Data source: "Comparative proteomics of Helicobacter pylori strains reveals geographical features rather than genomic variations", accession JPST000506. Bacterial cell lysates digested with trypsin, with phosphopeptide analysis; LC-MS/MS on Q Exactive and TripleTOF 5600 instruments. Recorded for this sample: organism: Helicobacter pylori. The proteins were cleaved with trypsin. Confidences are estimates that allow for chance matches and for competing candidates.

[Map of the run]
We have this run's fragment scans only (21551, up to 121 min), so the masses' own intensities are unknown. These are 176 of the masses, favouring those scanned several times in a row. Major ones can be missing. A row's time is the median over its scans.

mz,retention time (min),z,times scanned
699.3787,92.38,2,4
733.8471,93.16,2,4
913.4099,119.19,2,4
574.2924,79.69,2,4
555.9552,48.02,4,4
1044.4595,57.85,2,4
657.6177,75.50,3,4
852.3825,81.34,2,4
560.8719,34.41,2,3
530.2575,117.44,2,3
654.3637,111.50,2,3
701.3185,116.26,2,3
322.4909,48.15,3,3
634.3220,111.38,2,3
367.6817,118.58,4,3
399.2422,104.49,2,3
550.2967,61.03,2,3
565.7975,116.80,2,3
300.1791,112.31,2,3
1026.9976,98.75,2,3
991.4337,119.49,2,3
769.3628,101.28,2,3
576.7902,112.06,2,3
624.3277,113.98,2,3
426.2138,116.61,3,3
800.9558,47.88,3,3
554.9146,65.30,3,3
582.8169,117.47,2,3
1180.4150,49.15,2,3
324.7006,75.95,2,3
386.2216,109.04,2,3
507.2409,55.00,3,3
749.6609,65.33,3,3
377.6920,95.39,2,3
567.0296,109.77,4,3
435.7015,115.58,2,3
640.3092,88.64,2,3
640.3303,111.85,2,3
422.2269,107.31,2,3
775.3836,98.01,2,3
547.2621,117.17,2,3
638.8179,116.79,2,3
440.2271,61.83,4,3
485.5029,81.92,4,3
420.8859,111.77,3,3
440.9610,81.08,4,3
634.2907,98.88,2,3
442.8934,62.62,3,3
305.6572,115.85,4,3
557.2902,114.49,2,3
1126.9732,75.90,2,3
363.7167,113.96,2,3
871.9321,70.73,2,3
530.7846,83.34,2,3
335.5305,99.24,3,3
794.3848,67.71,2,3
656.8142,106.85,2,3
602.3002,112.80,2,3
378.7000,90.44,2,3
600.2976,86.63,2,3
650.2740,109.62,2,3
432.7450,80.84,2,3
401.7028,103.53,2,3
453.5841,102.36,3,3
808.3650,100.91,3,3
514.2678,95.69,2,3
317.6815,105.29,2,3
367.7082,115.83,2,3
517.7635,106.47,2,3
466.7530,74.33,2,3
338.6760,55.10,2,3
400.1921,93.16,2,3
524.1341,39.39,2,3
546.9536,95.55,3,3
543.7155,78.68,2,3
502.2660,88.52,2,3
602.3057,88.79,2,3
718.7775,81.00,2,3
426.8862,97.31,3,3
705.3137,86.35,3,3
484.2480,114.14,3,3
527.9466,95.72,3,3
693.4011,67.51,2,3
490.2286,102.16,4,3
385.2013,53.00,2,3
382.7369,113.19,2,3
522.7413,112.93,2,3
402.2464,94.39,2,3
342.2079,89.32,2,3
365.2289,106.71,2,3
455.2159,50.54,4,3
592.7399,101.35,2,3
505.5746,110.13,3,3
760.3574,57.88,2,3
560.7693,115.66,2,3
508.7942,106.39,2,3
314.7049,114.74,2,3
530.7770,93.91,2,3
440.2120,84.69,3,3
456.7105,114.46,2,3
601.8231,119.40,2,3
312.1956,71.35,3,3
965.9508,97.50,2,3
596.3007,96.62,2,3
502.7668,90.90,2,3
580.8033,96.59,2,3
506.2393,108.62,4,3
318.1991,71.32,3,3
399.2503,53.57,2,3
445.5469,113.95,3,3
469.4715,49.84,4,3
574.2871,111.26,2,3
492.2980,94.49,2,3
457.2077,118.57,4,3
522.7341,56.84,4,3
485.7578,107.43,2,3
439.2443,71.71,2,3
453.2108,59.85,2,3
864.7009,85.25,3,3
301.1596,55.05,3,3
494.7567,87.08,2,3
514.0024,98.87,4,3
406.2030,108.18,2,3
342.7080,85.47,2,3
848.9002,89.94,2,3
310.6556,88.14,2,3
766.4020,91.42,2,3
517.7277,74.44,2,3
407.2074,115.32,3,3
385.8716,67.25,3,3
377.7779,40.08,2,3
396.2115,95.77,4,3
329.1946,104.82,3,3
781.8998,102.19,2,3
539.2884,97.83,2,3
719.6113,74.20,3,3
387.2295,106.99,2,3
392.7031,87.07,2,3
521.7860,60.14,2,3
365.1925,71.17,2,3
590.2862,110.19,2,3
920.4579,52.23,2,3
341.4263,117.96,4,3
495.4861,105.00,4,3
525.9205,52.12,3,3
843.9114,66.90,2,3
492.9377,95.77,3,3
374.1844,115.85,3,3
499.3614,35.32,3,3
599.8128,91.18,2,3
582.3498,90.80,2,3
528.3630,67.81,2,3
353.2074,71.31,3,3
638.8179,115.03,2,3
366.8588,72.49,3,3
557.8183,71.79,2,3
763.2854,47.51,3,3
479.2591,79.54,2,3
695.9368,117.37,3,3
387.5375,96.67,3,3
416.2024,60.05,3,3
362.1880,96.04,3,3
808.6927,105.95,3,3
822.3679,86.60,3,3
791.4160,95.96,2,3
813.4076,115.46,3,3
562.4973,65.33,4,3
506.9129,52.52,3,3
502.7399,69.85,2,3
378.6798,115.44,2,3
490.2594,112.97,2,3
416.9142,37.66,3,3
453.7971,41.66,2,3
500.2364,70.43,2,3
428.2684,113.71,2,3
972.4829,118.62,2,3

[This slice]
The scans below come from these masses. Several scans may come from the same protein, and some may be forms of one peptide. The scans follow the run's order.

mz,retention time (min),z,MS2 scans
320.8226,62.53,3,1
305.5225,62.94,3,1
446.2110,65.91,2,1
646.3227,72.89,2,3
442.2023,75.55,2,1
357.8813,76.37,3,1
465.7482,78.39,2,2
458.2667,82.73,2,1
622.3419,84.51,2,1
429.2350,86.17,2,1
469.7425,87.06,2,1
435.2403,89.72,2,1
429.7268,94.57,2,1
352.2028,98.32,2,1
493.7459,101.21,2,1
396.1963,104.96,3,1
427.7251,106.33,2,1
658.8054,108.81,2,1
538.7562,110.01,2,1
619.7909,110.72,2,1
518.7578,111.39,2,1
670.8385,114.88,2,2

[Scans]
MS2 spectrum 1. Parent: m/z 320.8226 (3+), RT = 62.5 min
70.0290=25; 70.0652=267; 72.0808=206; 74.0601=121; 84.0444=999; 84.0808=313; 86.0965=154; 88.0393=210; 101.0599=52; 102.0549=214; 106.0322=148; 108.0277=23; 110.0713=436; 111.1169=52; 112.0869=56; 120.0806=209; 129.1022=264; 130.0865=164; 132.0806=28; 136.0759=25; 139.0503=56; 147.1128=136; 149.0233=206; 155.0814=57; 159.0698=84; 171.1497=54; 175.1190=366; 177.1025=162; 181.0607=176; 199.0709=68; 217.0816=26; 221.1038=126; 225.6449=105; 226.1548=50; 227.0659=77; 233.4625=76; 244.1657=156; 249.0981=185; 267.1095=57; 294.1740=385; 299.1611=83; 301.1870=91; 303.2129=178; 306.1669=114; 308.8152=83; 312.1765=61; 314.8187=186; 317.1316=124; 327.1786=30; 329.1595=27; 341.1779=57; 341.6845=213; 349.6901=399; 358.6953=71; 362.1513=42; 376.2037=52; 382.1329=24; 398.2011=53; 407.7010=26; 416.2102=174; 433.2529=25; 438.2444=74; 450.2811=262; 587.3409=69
Peptide call: EDEHFKR, secure, 98%
Protein: Chaperone protein DnaJ (dnaJ, A0AAE7PJU8)
Fragment assignments: y1 175.1190; y2 303.2129; y3 450.2811; y3^2+ 225.6449; y4 587.3409; y4^2+ 294.1740; y5^2+ 358.6953; y6^2+ 416.2102; y3-NH3 433.2529; y5-H2O^2+ 349.6901; b2-H2O 227.0659; a1 102.0549; a2 217.0816; p-H2O^3+ 314.8187; int DEH 382.1329; immonium E-H2O 84.0444; immonium K-NH3 84.0808; immonium D 88.0393; immonium H 110.0713; immonium R-NH3 112.0869; immonium F 120.0806

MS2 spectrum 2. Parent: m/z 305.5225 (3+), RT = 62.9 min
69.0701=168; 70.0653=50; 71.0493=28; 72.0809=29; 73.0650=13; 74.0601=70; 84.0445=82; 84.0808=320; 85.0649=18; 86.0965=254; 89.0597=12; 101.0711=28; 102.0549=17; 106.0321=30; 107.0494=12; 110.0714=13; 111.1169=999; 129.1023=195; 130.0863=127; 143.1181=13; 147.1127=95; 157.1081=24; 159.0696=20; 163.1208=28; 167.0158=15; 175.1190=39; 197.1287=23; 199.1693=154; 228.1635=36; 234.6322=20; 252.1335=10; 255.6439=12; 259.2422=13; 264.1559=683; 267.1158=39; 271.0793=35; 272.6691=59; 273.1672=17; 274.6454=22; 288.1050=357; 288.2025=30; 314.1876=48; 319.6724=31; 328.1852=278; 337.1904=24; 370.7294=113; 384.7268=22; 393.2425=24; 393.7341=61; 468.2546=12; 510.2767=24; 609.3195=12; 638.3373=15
Peptide call: RRVDQLK, uncertain, 50%; or other, uncertain, 50%
Protein: Keratin, type II cytoskeletal 1 (KRT1, P04264, Homo sapiens) (or a close relative), a common contaminant, if the peptide is right
Fragment assignments: y1 147.1127; y1^2+ 74.0601; b2^2+ 157.1081; b4^2+ 264.1559; b5^2+ 328.1852; b6^2+ 384.7268; y1-H2O 129.1023; y1-NH3 130.0863; b4-NH3 510.2767; b4-NH3^2+ 255.6439; b5-NH3 638.3373; b5-NH3^2+ 319.6724; immonium V 72.0809; immonium Q-NH3 84.0445; immonium K-NH3 84.0808; immonium L/I 86.0965; immonium Q 101.0711

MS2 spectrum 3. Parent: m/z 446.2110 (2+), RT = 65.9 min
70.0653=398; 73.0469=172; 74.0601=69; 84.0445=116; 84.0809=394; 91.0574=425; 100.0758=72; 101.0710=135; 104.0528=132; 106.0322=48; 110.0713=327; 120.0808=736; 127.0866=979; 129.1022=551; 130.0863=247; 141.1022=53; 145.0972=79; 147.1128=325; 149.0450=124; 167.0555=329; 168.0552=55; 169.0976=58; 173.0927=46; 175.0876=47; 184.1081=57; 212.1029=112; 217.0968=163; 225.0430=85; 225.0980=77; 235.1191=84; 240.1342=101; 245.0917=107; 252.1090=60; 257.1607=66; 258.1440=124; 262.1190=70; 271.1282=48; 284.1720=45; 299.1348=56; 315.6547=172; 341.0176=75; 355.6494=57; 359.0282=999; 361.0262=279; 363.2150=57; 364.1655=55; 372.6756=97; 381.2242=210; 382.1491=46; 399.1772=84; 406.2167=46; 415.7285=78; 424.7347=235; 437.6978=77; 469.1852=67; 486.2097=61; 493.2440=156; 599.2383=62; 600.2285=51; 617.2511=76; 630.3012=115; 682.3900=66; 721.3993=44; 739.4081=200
Peptide call: FNHSMQK, secure, 99%
Protein: NAD(P)H-dependent oxidoreductase (BB413_06680, A0A2A6XFT8)
Fragment assignments: y1 147.1128; y4 493.2440; y5 630.3012; y5^2+ 315.6547; y6^2+ 372.6756; b2 262.1190; b3 399.1772; b4 486.2097; b5 617.2511; y1-H2O 129.1022; y1-NH3 130.0863; y2-H2O 257.1607; y2-NH3 258.1440; y6-NH3^2+ 364.1655; b2-NH3 245.0917; b3-NH3 382.1491; b4-NH3 469.1852; b5-H2O 599.2383; b5-NH3 600.2285; p-NH3^2+ 437.6978; immonium Q-NH3 84.0445; immonium K-NH3 84.0809; immonium Q 101.0710; immonium M 104.0528; immonium H 110.0713; immonium F 120.0808

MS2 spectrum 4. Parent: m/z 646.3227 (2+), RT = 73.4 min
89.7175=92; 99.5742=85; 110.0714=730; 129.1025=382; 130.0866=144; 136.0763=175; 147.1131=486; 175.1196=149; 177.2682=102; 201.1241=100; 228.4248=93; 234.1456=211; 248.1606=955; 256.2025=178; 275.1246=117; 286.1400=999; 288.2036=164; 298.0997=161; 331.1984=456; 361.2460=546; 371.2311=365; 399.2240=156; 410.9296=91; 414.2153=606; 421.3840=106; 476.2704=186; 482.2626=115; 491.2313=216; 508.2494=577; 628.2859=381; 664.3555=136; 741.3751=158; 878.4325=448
Peptide call: YIHHIHC(cam)PSK, secure, 99%
Protein: Glycosyl transferase family 1 (BB451_05600, A0AB73S4L2)
Fragment assignments: y1 147.1131; y2 234.1456; y3 331.1984; y4 491.2313; y5 628.2859; y6 741.3751; y7 878.4325; y8^2+ 508.2494; b3 414.2153; b5 664.3555; y1-H2O 129.1025; y1-NH3 130.0866; int HH 275.1246; int HC(cam) 298.0997; immonium H 110.0714; immonium Y 136.0763

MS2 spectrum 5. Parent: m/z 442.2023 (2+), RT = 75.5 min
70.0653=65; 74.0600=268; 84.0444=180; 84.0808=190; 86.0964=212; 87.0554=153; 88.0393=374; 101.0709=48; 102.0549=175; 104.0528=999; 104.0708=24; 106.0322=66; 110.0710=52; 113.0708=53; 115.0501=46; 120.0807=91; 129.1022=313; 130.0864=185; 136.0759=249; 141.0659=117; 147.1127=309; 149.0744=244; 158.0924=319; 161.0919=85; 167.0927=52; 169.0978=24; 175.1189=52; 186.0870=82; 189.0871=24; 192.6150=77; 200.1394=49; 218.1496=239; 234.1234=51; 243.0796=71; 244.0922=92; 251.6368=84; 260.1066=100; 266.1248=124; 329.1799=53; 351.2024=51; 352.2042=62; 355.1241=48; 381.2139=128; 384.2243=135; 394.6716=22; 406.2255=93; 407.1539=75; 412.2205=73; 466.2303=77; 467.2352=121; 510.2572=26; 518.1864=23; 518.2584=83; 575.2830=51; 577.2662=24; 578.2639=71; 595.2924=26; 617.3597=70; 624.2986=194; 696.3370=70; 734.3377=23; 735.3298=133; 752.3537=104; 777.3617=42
Peptide call: MQNEYAK, secure, 98%
Protein: Glycosyl transferase family 1 (BB451_05600, A0AB73S4L2)
Fragment assignments: y1 147.1127; y2 218.1496; y3 381.2139; y4 510.2572; y5 624.2986; y6 752.3537; b2 260.1066; y1-H2O 129.1022; y1-NH3 130.0864; y2-H2O 200.1394; y6-NH3 735.3298; b2-NH3 243.0796; int NEY 407.1539; immonium E-H2O 84.0444; immonium K-NH3 84.0808; immonium N 87.0554; immonium Q 101.0709; immonium E 102.0549; immonium M 104.0528; immonium Y 136.0759

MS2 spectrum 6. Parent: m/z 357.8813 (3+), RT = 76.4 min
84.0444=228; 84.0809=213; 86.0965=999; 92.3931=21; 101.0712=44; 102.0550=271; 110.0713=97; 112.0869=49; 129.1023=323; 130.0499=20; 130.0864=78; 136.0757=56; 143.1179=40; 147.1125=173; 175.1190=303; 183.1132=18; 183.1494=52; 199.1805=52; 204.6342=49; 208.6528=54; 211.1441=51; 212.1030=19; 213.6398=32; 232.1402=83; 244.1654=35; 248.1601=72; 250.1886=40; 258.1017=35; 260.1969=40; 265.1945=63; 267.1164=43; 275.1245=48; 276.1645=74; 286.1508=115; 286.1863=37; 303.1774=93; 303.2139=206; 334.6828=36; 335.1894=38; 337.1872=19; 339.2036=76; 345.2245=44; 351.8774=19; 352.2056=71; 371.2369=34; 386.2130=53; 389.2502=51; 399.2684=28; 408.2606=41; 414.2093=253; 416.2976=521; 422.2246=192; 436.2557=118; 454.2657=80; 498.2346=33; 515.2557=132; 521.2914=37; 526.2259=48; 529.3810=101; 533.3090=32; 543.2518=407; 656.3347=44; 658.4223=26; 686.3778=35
Peptide call: REQEILKR, secure, 99%
Protein: chorismate mutase (HG562_01720, A0AAE7P683)
Fragment assignments: y1 175.1190; y2 303.2139; y3 416.2976; y3^2+ 208.6528; y4 529.3810; y4^2+ 265.1945; y5 658.4223; b2 286.1508; b3 414.2093; b4 543.2518; b5 656.3347; y2-NH3 286.1863; y3-NH3 399.2684; b4-NH3 526.2259; a3 386.2130; a4 515.2557; p-H2O^3+ 351.8774; p-NH3^3+ 352.2056; immonium E-H2O 84.0444; immonium K-NH3 84.0809; immonium L/I 86.0965; immonium Q 101.0712; immonium E 102.0550; immonium R-NH3 112.0869

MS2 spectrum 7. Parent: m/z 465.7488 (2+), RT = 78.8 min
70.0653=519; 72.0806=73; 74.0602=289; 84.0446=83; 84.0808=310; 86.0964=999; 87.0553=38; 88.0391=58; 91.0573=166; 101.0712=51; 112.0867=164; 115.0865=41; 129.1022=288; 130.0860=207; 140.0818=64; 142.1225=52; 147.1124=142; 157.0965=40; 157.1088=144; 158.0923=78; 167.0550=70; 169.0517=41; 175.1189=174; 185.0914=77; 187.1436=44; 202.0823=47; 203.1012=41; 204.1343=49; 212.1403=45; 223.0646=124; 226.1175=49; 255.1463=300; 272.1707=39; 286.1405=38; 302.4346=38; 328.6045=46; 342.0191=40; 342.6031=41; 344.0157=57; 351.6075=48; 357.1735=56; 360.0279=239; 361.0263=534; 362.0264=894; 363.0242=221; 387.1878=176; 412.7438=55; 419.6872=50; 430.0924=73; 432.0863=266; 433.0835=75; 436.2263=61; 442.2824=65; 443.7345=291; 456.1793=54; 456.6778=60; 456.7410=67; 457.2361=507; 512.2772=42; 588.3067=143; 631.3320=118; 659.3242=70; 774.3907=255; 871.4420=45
Peptide call: RWSQTPR, uncertain, 60%; or other, uncertain, 40%
Protein: HD family hydrolase (F7218_07330, A0A7K1P1Z8), if the peptide is right
Fragment assignments: y1 175.1189; y2 272.1707; y5 588.3067; y6 774.3907; b5 659.3242; y1-H2O 157.1088; y1-NH3 158.0923; y2-NH3 255.1463; y5-NH3^2+ 286.1405; a5 631.3320; p-H2O^2+ 456.7410; p-NH3^2+ 457.2361; immonium P 70.0653; immonium T 74.0602; immonium Q-NH3 84.0446; immonium Q 101.0712; immonium R-NH3 112.0867

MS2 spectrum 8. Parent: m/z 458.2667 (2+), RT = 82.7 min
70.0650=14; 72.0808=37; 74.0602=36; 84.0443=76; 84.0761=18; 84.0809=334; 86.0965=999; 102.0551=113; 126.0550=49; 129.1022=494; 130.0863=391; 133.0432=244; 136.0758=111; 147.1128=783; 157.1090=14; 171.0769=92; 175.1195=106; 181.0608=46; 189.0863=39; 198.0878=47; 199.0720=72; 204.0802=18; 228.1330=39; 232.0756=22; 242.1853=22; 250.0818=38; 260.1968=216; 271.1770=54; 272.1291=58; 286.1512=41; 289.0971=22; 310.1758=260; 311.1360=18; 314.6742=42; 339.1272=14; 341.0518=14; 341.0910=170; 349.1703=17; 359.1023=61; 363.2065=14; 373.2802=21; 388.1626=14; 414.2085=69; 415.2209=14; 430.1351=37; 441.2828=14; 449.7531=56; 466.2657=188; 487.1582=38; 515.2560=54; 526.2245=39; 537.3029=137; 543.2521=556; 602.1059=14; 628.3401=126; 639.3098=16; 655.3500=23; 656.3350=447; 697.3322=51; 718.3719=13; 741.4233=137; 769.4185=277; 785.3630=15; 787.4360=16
Compared with scan 6, this peptide measures about 156.10 Da lighter. Shared peaks include scan 6's b2, b3, b4 and b5. Moved by the same mass: that scan's y2 to 147.1128 (y1 here), y3 to 260.1968 (y2 here), y4 to 373.2802 (y3 here).
Peptide call: REQEILK, probable, 95%
Protein: chorismate mutase (HG562_01720, A0AAE7P683)
Fragment assignments: y1 147.1128; y2 260.1968; y3 373.2802; b2 286.1512; b3 414.2085; b4 543.2521; b4^2+ 272.1291; b5 656.3350; b6 769.4185; y1-H2O 129.1022; y1-NH3 130.0863; y2-H2O 242.1853; b4-NH3 526.2245; b5-NH3 639.3098; a4 515.2560; a5 628.3401; a6 741.4233; p-NH3^2+ 449.7531; immonium E-H2O 84.0443; immonium K-NH3 84.0809; immonium L/I 86.0965; immonium E 102.0551

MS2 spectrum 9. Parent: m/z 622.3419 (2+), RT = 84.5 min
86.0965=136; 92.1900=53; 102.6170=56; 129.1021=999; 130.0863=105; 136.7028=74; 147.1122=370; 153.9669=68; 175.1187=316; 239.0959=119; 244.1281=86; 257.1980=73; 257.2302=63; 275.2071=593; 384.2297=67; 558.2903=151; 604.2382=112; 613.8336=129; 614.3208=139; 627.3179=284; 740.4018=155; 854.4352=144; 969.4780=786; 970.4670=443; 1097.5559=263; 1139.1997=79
Peptide call: NRLNELNDKK, secure, 98%
Protein: Chromosomal replication initiator protein DnaA (dnaA, Q9ZJ96)
Fragment assignments: y1 147.1122; y2 275.2071; b3 384.2297; b5 627.3179; b6 740.4018; b7 854.4352; b8 969.4780; b9 1097.5559; y1-H2O 129.1021; y1-NH3 130.0863; y2-H2O 257.1980; p-NH3^2+ 613.8336; int DK 244.1281; immonium L/I 86.0965

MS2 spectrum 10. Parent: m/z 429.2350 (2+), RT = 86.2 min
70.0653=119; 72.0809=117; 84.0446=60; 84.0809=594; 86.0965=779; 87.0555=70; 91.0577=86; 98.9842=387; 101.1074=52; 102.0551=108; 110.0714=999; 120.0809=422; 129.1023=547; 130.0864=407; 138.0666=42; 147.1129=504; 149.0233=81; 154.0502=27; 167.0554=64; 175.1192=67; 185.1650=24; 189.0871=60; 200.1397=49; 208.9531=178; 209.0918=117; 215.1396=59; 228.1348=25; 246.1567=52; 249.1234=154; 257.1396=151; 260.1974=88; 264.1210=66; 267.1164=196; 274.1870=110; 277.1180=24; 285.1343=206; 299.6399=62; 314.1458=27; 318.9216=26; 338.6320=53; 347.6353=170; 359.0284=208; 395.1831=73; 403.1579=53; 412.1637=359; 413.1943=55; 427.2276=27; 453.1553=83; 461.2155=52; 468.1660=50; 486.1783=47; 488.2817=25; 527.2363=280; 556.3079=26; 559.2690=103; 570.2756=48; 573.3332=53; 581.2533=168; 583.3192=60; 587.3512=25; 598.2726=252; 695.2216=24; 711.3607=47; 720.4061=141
Peptide call: HFQNALK, secure, 99%
Protein: Outer membrane efflux protein (HPATCC43504_00042, A0AAD1G2Z6)
Fragment assignments: y1 147.1129; y2 260.1974; y5 573.3332; y6 720.4061; b2 285.1343; b3 413.1943; b4 527.2363; b4^2+ 264.1210; b5 598.2726; b5^2+ 299.6399; b6 711.3607; y1-H2O 129.1023; y1-NH3 130.0864; y5-NH3 556.3079; b3-H2O 395.1831; b5-NH3 581.2533; a2 257.1396; a5 570.2756; int QNA 314.1458; int QNAL 427.2276; int FQNA 461.2155; immonium Q-NH3 84.0446; immonium K-NH3 84.0809; immonium L/I 86.0965; immonium N 87.0555; immonium K 101.1074; immonium H 110.0714; immonium F 120.0809

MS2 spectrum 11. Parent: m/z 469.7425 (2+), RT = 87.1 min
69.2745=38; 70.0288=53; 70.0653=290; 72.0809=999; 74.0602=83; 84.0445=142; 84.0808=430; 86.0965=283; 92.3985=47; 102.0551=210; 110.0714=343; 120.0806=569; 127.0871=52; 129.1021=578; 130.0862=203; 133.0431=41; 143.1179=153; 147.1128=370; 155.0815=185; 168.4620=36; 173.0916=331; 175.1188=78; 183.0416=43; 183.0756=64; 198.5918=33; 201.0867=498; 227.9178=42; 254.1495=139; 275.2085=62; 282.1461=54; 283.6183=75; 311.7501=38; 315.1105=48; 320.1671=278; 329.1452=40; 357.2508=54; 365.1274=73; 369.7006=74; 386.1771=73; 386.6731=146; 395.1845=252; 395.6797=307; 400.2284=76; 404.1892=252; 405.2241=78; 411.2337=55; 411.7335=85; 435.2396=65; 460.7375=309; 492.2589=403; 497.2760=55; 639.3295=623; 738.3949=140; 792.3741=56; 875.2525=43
Peptide call: EAVFGC(cam)KK, secure, 99%
Protein: Chaperone protein DnaJ (dnaJ, A0AAE7PJU8)
Fragment assignments: y1 147.1128; y2 275.2085; y3 435.2396; y4 492.2589; y5 639.3295; y5^2+ 320.1671; y6 738.3949; y6^2+ 369.7006; y7^2+ 405.2241; b2 201.0867; b7 792.3741; y1-H2O 129.1021; y1-NH3 130.0862; b2-H2O 183.0756; b3-H2O 282.1461; a1 102.0551; a2 173.0916; p-H2O^2+ 460.7375; int FGC(cam) 365.1274; immonium V 72.0809; immonium E-H2O 84.0445; immonium K-NH3 84.0808; immonium F 120.0806; immonium C(cam) 133.0431

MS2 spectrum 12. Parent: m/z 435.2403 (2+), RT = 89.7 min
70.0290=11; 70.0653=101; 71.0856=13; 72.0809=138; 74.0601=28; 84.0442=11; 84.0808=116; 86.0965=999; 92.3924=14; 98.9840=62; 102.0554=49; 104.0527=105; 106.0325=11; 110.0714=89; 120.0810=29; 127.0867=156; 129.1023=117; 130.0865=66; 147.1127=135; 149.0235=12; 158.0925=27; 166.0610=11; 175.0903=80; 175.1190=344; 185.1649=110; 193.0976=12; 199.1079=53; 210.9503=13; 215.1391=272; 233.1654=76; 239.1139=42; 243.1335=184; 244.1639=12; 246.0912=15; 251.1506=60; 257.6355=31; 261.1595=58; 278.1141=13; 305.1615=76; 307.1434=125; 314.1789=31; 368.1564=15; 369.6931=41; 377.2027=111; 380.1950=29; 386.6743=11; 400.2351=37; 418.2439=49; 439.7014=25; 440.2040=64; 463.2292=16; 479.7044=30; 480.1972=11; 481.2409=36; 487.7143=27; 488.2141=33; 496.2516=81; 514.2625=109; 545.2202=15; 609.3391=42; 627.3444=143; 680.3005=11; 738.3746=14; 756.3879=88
Peptide call: LEIHTEK, favoured, 80%; or other, outside chance, 20%
Protein: Outer membrane efflux protein (HPATCC43504_00042, A0AAD1G2Z6), if the peptide is right
Fragment assignments: y1 147.1127; y3 377.2027; y4 514.2625; y4^2+ 257.6355; y5 627.3444; y5^2+ 314.1789; y6 756.3879; b2 243.1335; y1-H2O 129.1023; y1-NH3 130.0865; y4-H2O 496.2516; y5-H2O 609.3391; y6-H2O 738.3746; y6-H2O^2+ 369.6931; a2 215.1391; int HT 239.1139; int IH 251.1506; int HTE 368.1564; int EIH 380.1950; int EIHT 481.2409; immonium T 74.0601; immonium E-H2O 84.0442; immonium K-NH3 84.0808; immonium L/I 86.0965; immonium E 102.0554; immonium H 110.0714

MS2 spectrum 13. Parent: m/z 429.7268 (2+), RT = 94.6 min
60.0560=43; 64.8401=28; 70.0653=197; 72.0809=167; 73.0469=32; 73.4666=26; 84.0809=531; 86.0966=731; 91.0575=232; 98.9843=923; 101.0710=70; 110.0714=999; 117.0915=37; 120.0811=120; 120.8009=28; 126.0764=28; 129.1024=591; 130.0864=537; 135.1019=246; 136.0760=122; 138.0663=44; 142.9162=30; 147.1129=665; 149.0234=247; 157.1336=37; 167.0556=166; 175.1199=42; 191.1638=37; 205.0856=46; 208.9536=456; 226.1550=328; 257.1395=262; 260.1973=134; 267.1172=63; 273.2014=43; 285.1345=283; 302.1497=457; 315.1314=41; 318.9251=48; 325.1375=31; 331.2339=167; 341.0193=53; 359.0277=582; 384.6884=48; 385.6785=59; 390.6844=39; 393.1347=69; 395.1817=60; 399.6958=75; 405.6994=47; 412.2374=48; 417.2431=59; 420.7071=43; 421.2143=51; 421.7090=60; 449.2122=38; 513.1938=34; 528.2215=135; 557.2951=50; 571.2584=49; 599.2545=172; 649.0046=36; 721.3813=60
Compared with scan 10, this peptide measures about 0.98 Da heavier. Shared peaks include that scan's b2, y1 and y2. Moved by the same mass: scan 10's b4 to 528.2215, b5 to 599.2545, y6 to 721.3813.
Peptide call: HFQN(deam)ALK, secure, 98%
Protein: Outer membrane efflux protein (HPATCC43504_00042, A0AAD1G2Z6)
Fragment assignments: y1 147.1129; y2 260.1973; y3 331.2339; y6 721.3813; b2 285.1345; b4 528.2215; b5 599.2545; y1-H2O 129.1024; y1-NH3 130.0864; y5-NH3 557.2951; b3-H2O 395.1817; a2 257.1395; a5 571.2584; p-NH3^2+ 421.2143; int QN(deam)A 315.1314; immonium K-NH3 84.0809; immonium L/I 86.0966; immonium Q 101.0710; immonium H 110.0714; immonium F 120.0811

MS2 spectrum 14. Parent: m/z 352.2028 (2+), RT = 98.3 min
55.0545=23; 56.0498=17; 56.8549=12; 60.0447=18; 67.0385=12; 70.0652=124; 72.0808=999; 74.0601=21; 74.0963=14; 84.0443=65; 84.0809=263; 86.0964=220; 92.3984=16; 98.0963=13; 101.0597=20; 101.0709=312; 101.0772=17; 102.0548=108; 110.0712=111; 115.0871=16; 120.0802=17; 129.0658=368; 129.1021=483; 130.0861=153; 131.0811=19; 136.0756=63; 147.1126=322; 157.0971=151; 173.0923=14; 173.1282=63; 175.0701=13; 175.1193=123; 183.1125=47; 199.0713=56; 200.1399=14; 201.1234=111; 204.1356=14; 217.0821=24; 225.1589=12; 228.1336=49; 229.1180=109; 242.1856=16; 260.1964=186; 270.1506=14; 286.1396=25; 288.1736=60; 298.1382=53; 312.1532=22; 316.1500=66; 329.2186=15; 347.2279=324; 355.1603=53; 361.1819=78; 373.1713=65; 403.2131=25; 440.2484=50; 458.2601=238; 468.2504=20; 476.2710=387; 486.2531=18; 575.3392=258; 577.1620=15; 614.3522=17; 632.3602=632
Peptide call: AGVESLK, secure, 99%
Protein: a variant or close relative of Carbamoyl phosphate synthase large chain (carB, O25577)
Fragment assignments: y1 147.1126; y2 260.1964; y3 347.2279; y4 476.2710; y5 575.3392; y5^2+ 288.1736; y6 632.3602; b2 129.0658; b3 228.1336; y1-H2O 129.1021; y1-NH3 130.0861; y2-H2O 242.1856; y3-H2O 329.2186; y4-H2O 458.2601; y6-H2O 614.3522; a2 101.0709; a3 200.1399; int GV 157.0971; int SL-CO 173.1282; int SL-H2O 183.1125; int ES-H2O 199.0713; int SL 201.1234; int ES 217.0821; int VE 229.1180; int GVE 286.1396; int VES-H2O 298.1382; int VES 316.1500; int GVES 373.1713; immonium S 60.0447; immonium V 72.0808; immonium E-H2O 84.0443; immonium K-NH3 84.0809; immonium L/I 86.0964; immonium E 102.0548

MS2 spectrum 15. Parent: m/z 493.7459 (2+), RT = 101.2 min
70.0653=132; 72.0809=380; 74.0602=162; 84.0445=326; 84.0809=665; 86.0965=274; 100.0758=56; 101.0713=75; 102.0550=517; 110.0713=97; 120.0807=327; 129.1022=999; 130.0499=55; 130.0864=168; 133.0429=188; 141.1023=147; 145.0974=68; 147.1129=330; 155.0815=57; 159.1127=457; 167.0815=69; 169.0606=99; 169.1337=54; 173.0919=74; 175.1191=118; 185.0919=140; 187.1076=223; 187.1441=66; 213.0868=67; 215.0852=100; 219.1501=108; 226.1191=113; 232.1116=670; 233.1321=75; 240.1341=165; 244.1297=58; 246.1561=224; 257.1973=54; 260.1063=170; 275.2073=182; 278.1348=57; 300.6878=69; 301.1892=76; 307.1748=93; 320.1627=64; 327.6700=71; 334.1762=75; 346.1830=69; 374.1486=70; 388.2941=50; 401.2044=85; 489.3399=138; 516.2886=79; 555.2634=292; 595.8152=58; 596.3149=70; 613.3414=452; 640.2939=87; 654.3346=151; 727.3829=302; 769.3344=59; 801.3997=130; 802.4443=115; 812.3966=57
Peptide call: C(cam)VNPGINGR, favoured, 75%; or other, outside chance, 25%
Protein: Outer membrane protein (HK440_04060, A0AAE7AR21), if the peptide is right
Fragment assignments: y1 175.1191; y3 346.1830; y5 516.2886; y6 613.3414; y6^2+ 307.1748; y7 727.3829; b2 260.1063; b3 374.1486; y6-NH3 596.3149; a1 133.0429; a2 232.1116; immonium P 70.0653; immonium V 72.0809; immonium L/I 86.0965
Likely interfering peptide: SVFVGHDAR, 2+, precursor 494.25. Ions: b2 187.1076; y2 246.1561; b3 334.1762; y5 555.2634; y6 654.3346; y7 801.3997

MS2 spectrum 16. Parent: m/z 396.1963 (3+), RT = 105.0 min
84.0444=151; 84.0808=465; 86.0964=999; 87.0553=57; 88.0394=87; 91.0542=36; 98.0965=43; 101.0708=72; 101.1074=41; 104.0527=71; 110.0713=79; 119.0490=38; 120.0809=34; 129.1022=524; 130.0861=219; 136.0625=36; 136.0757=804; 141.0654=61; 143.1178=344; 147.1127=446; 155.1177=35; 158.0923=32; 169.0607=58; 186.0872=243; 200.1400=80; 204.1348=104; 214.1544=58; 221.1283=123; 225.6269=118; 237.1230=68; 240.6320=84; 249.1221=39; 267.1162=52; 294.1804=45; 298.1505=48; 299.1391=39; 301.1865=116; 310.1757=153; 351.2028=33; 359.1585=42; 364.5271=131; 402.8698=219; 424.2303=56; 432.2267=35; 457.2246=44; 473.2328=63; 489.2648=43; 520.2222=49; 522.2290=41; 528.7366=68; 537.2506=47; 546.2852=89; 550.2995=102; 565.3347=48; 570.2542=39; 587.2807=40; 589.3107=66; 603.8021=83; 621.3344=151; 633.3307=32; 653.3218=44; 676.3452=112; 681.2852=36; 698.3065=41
Peptide call: IKDDQNYYK, secure, 99%
Protein: Tetratricopeptide repeat protein (EGV97_06655, A0A1V3A381)
Fragment assignments: y1 147.1127; y2 310.1757; y3^2+ 237.1230; y4 587.2807; y8^2+ 537.2506; y1-H2O 129.1022; y1-NH3 130.0861; y4-NH3 570.2542; y5-NH3 698.3065; y8-NH3^2+ 528.7366; int KDD 359.1585; immonium Q-NH3 84.0444; immonium K-NH3 84.0808; immonium L/I 86.0964; immonium N 87.0553; immonium D 88.0394; immonium Q 101.0708; immonium K 101.1074; immonium Y 136.0757

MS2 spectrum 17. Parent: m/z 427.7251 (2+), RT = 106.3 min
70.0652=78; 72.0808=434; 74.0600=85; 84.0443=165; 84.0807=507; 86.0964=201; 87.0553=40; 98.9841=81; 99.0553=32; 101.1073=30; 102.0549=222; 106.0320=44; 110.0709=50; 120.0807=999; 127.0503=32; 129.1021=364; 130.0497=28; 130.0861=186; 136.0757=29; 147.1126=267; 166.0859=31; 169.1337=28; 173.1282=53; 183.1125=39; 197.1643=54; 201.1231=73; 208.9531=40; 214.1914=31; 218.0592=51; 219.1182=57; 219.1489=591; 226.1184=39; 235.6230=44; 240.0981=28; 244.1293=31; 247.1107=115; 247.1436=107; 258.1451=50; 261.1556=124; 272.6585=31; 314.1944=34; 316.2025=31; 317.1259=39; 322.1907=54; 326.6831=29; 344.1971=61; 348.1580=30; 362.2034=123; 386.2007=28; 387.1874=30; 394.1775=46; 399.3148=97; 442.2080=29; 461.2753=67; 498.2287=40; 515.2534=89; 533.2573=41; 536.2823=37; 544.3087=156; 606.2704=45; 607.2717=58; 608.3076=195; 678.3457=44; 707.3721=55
Peptide call: FVM(ox)VTNK, secure, 99%
Protein: NAD(P)H-dependent oxidoreductase (BB413_06680, A0A2A6XFT8)
Fragment assignments: y1 147.1126; y2 261.1556; y3 362.2034; y4 461.2753; y5 608.3076; y6 707.3721; b2 247.1436; b3 394.1775; y1-H2O 129.1021; y1-NH3 130.0861; y2-NH3 244.1293; y5-CH4SO 544.3087; a2 219.1489; int VT-CO 173.1282; int VT-H2O 183.1125; int VT 201.1231; int VM(ox)-CO 219.1182; int VM(ox) 247.1107; int M(ox)VT 348.1580; immonium V 72.0808; immonium T 74.0600; immonium K-NH3 84.0807; immonium N 87.0553; immonium K 101.1073; immonium F 120.0807

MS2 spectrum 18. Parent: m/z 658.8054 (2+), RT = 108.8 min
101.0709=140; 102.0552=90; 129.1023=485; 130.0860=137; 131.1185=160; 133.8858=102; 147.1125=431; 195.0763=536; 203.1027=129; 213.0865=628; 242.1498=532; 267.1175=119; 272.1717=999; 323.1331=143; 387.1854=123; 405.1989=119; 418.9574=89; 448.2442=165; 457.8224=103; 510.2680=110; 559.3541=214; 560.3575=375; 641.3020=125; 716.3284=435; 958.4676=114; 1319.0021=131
Peptide call: unassigned

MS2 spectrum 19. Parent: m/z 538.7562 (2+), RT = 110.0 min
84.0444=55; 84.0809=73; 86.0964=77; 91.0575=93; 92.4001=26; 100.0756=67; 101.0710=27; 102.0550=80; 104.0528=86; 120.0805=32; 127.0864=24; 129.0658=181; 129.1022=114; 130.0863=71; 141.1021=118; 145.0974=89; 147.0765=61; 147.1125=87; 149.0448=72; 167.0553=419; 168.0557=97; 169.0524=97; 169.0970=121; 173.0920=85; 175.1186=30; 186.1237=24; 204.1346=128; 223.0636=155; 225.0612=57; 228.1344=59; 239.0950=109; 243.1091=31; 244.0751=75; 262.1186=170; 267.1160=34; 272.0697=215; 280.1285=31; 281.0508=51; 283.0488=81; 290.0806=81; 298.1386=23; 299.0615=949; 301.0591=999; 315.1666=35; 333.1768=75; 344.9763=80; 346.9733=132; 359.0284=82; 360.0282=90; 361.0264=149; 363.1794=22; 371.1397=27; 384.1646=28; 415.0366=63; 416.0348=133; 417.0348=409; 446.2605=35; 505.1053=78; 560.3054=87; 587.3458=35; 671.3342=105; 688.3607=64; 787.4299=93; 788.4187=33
Peptide call: EC(cam)VQNLE(cam)K, favoured, 75%; or other, outside chance, 25%
Protein: Methyl-accepting chemotaxis protein TlpA (BCM300_00108, A0A238GTA1), if the peptide is right
Fragment assignments: y1 147.1125; y2 333.1768; y3 446.2605; y4 560.3054; y5 688.3607; y6 787.4299; b2 290.0806; y1-H2O 129.1022; y1-NH3 130.0863; y2-H2O 315.1666; y5-NH3 671.3342; b2-H2O 272.0697; b3-H2O 371.1397; a1 102.0550; immonium E-H2O 84.0444; immonium K-NH3 84.0809; immonium L/I 86.0964; immonium Q 101.0710

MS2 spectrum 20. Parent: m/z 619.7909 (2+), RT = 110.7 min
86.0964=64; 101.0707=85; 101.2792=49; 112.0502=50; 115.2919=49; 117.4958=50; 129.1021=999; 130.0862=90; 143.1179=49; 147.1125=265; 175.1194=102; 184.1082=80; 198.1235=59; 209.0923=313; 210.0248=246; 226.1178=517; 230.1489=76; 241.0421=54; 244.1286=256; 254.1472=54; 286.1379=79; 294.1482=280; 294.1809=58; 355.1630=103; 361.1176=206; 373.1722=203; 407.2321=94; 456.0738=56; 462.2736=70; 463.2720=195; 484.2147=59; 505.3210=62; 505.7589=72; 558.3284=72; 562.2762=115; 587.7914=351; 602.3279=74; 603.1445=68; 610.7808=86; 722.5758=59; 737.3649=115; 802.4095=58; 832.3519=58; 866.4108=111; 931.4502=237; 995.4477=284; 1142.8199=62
Peptide call: DKEEAC(cam)VLM(ox)K, secure, 99%
Protein: Carbamoyl phosphate synthase large chain (carB, O25577)
Fragment assignments: y1 147.1125; y2 294.1482; y3 407.2321; y6 737.3649; y7 866.4108; y8 995.4477; y9^2+ 562.2762; b2 244.1286; b3 373.1722; b7 832.3519; y1-H2O 129.1021; y1-NH3 130.0862; y2-CH4SO 230.1489; y5-CH4SO 602.3279; y7-CH4SO 802.4095; y8-CH4SO 931.4502; b2-H2O 226.1178; b3-H2O 355.1630; p-CH4SO^2+ 587.7914; p-H2O^2+ 610.7808; int EAC(cam) 361.1176; immonium L/I 86.0964

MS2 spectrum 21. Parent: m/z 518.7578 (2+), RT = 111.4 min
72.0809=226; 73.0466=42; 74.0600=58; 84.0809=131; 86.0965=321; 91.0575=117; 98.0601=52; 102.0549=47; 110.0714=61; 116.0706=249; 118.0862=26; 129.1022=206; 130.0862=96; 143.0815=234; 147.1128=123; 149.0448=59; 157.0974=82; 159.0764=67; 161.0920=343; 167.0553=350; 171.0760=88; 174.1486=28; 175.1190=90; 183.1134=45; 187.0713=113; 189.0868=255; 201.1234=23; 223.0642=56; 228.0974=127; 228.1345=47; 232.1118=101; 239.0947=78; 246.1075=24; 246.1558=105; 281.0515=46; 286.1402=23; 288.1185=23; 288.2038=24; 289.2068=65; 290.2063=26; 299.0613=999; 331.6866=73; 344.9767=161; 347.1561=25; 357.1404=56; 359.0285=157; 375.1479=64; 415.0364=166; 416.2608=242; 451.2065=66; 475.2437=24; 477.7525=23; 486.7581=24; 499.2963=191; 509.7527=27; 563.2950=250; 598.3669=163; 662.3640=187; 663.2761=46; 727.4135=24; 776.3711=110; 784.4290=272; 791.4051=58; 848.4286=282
Peptide call: STGEVM(ox)GIAR, secure, 99%
Protein: Carbamoyl phosphate synthase large chain (carB, O25577)
Fragment assignments: y1 175.1190; y2 246.1558; y4 416.2608; y5 563.2950; y6 662.3640; y6^2+ 331.6866; y7 791.4051; y8 848.4286; y9^2+ 475.2437; b2 189.0868; b3 246.1075; b4 375.1479; y5-CH4SO 499.2963; y6-CH4SO 598.3669; y7-CH4SO 727.4135; y8-CH4SO 784.4290; b2-H2O 171.0760; b3-H2O 228.0974; b4-H2O 357.1404; a2 161.0920; a4 347.1561; p-CH4SO^2+ 486.7581; p-H2O^2+ 509.7527; int GEV 286.1402; int TGE 288.1185; immonium V 72.0809; immonium T 74.0600; immonium L/I 86.0965; immonium E 102.0549

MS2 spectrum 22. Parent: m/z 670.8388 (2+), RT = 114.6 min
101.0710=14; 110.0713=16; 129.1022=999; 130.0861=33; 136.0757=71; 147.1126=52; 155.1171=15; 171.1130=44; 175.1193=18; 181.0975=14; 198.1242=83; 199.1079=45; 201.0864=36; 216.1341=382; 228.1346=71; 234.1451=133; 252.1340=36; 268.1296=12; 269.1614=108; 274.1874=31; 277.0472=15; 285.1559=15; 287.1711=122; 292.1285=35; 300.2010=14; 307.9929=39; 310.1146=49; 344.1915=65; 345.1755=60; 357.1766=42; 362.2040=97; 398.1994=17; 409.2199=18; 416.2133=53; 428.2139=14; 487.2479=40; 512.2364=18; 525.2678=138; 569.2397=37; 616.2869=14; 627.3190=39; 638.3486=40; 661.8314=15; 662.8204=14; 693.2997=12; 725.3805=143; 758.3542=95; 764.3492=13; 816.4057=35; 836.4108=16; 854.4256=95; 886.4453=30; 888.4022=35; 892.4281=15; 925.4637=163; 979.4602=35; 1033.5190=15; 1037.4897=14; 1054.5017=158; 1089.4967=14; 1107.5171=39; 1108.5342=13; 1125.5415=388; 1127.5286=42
Peptide call: SKAEAESLYQSK, secure, 99%
Protein: Keratin, type II cytoskeletal 1 (KRT1, P04264, Homo sapiens) (or a close relative), a common contaminant
Fragment assignments: y1 147.1126; y2 234.1451; y3 362.2040; y4 525.2678; y5 638.3486; y6 725.3805; y7 854.4256; y8 925.4637; y9 1054.5017; y10 1125.5415; y11^2+ 627.3190; b2 216.1341; b3 287.1711; b4 416.2133; b5 487.2479; b6 616.2869; b8 816.4057; b9 979.4602; b10 1107.5171; y1-H2O 129.1022; y1-NH3 130.0861; y3-H2O 344.1915; y3-NH3 345.1755; y7-H2O 836.4108; y9-NH3 1037.4897; b2-H2O 198.1242; b2-NH3 199.1079; b3-H2O 269.1614; b4-H2O 398.1994; p-H2O^2+ 661.8314; int AE 201.0864; int YQ 292.1285; immonium Q 101.0710; immonium Y 136.0757

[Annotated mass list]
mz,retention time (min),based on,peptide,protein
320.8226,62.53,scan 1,EDEHFKR,dnaJ
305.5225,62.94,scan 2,RRVDQLK (uncertain),"KRT1 of Homo sapiens (or a close relative), a contaminant, if the peptide is right"
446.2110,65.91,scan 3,FNHSMQK,NAD(P)H-dependent oxidoreductase (A0A2A6XFT8)
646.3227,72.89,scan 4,YIHHIHC(cam)PSK,Glycosyl transferase family 1 (A0AB73S4L2)
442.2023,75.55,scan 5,MQNEYAK,Glycosyl transferase family 1 (A0AB73S4L2)
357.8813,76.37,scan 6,REQEILKR,chorismate mutase (A0AAE7P683)
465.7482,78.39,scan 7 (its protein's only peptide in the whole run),RWSQTPR (uncertain),"HD family hydrolase (A0A7K1P1Z8), if the peptide is right (rests on one peptide)"
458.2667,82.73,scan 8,REQEILK,chorismate mutase (A0AAE7P683)
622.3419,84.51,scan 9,NRLNELNDKK,dnaA
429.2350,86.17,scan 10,HFQNALK,Outer membrane efflux protein (A0AAD1G2Z6)
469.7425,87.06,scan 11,EAVFGC(cam)KK,dnaJ
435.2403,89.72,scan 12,LEIHTEK (uncertain),"Outer membrane efflux protein (A0AAD1G2Z6), if the peptide is right"
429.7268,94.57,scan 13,HFQN(deam)ALK,Outer membrane efflux protein (A0AAD1G2Z6)
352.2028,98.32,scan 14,AGVESLK,a variant or close relative of carB
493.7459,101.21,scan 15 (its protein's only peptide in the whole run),C(cam)VNPGINGR (uncertain),"Outer membrane protein (A0AAE7AR21), if the peptide is right (rests on one peptide)"
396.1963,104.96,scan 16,IKDDQNYYK,Tetratricopeptide repeat protein (A0A1V3A381)
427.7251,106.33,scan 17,FVM(ox)VTNK,NAD(P)H-dependent oxidoreductase (A0A2A6XFT8)
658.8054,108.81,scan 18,unassigned,-
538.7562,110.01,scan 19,EC(cam)VQNLE(cam)K (uncertain),"Methyl-accepting chemotaxis protein TlpA (A0A238GTA1), if the peptide is right"
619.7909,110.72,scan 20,DKEEAC(cam)VLM(ox)K,carB
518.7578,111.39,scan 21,STGEVM(ox)GIAR,carB
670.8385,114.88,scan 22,SKAEAESLYQSK,"KRT1 of Homo sapiens (or a close relative), a contaminant"

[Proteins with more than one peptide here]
- Scans 1 and 11: 2 peptides of Chaperone protein DnaJ (dnaJ, A0AAE7PJU8). These scans cover residues 126-133 and 249-255 of its 369 residues.
- Scans 3 and 17: 2 peptides of NAD(P)H-dependent oxidoreductase (BB413_06680, A0A2A6XFT8). These scans cover residues 54-60 and 125-131 of its 210 residues.
- Scans 4 and 5: 2 peptides of Glycosyl transferase family 1 (BB451_05600, A0AB73S4L2). These scans cover residues 153-162 and 347-353 of its 389 residues.
- Scans 6 and 8: 2 peptides of chorismate mutase (HG562_01720, A0AAE7P683). These scans cover residues 51-58 of its 96 residues.
- Scans 14, 20 and 21: 3 peptides of Carbamoyl phosphate synthase large chain (carB, O25577) or of its close relatives.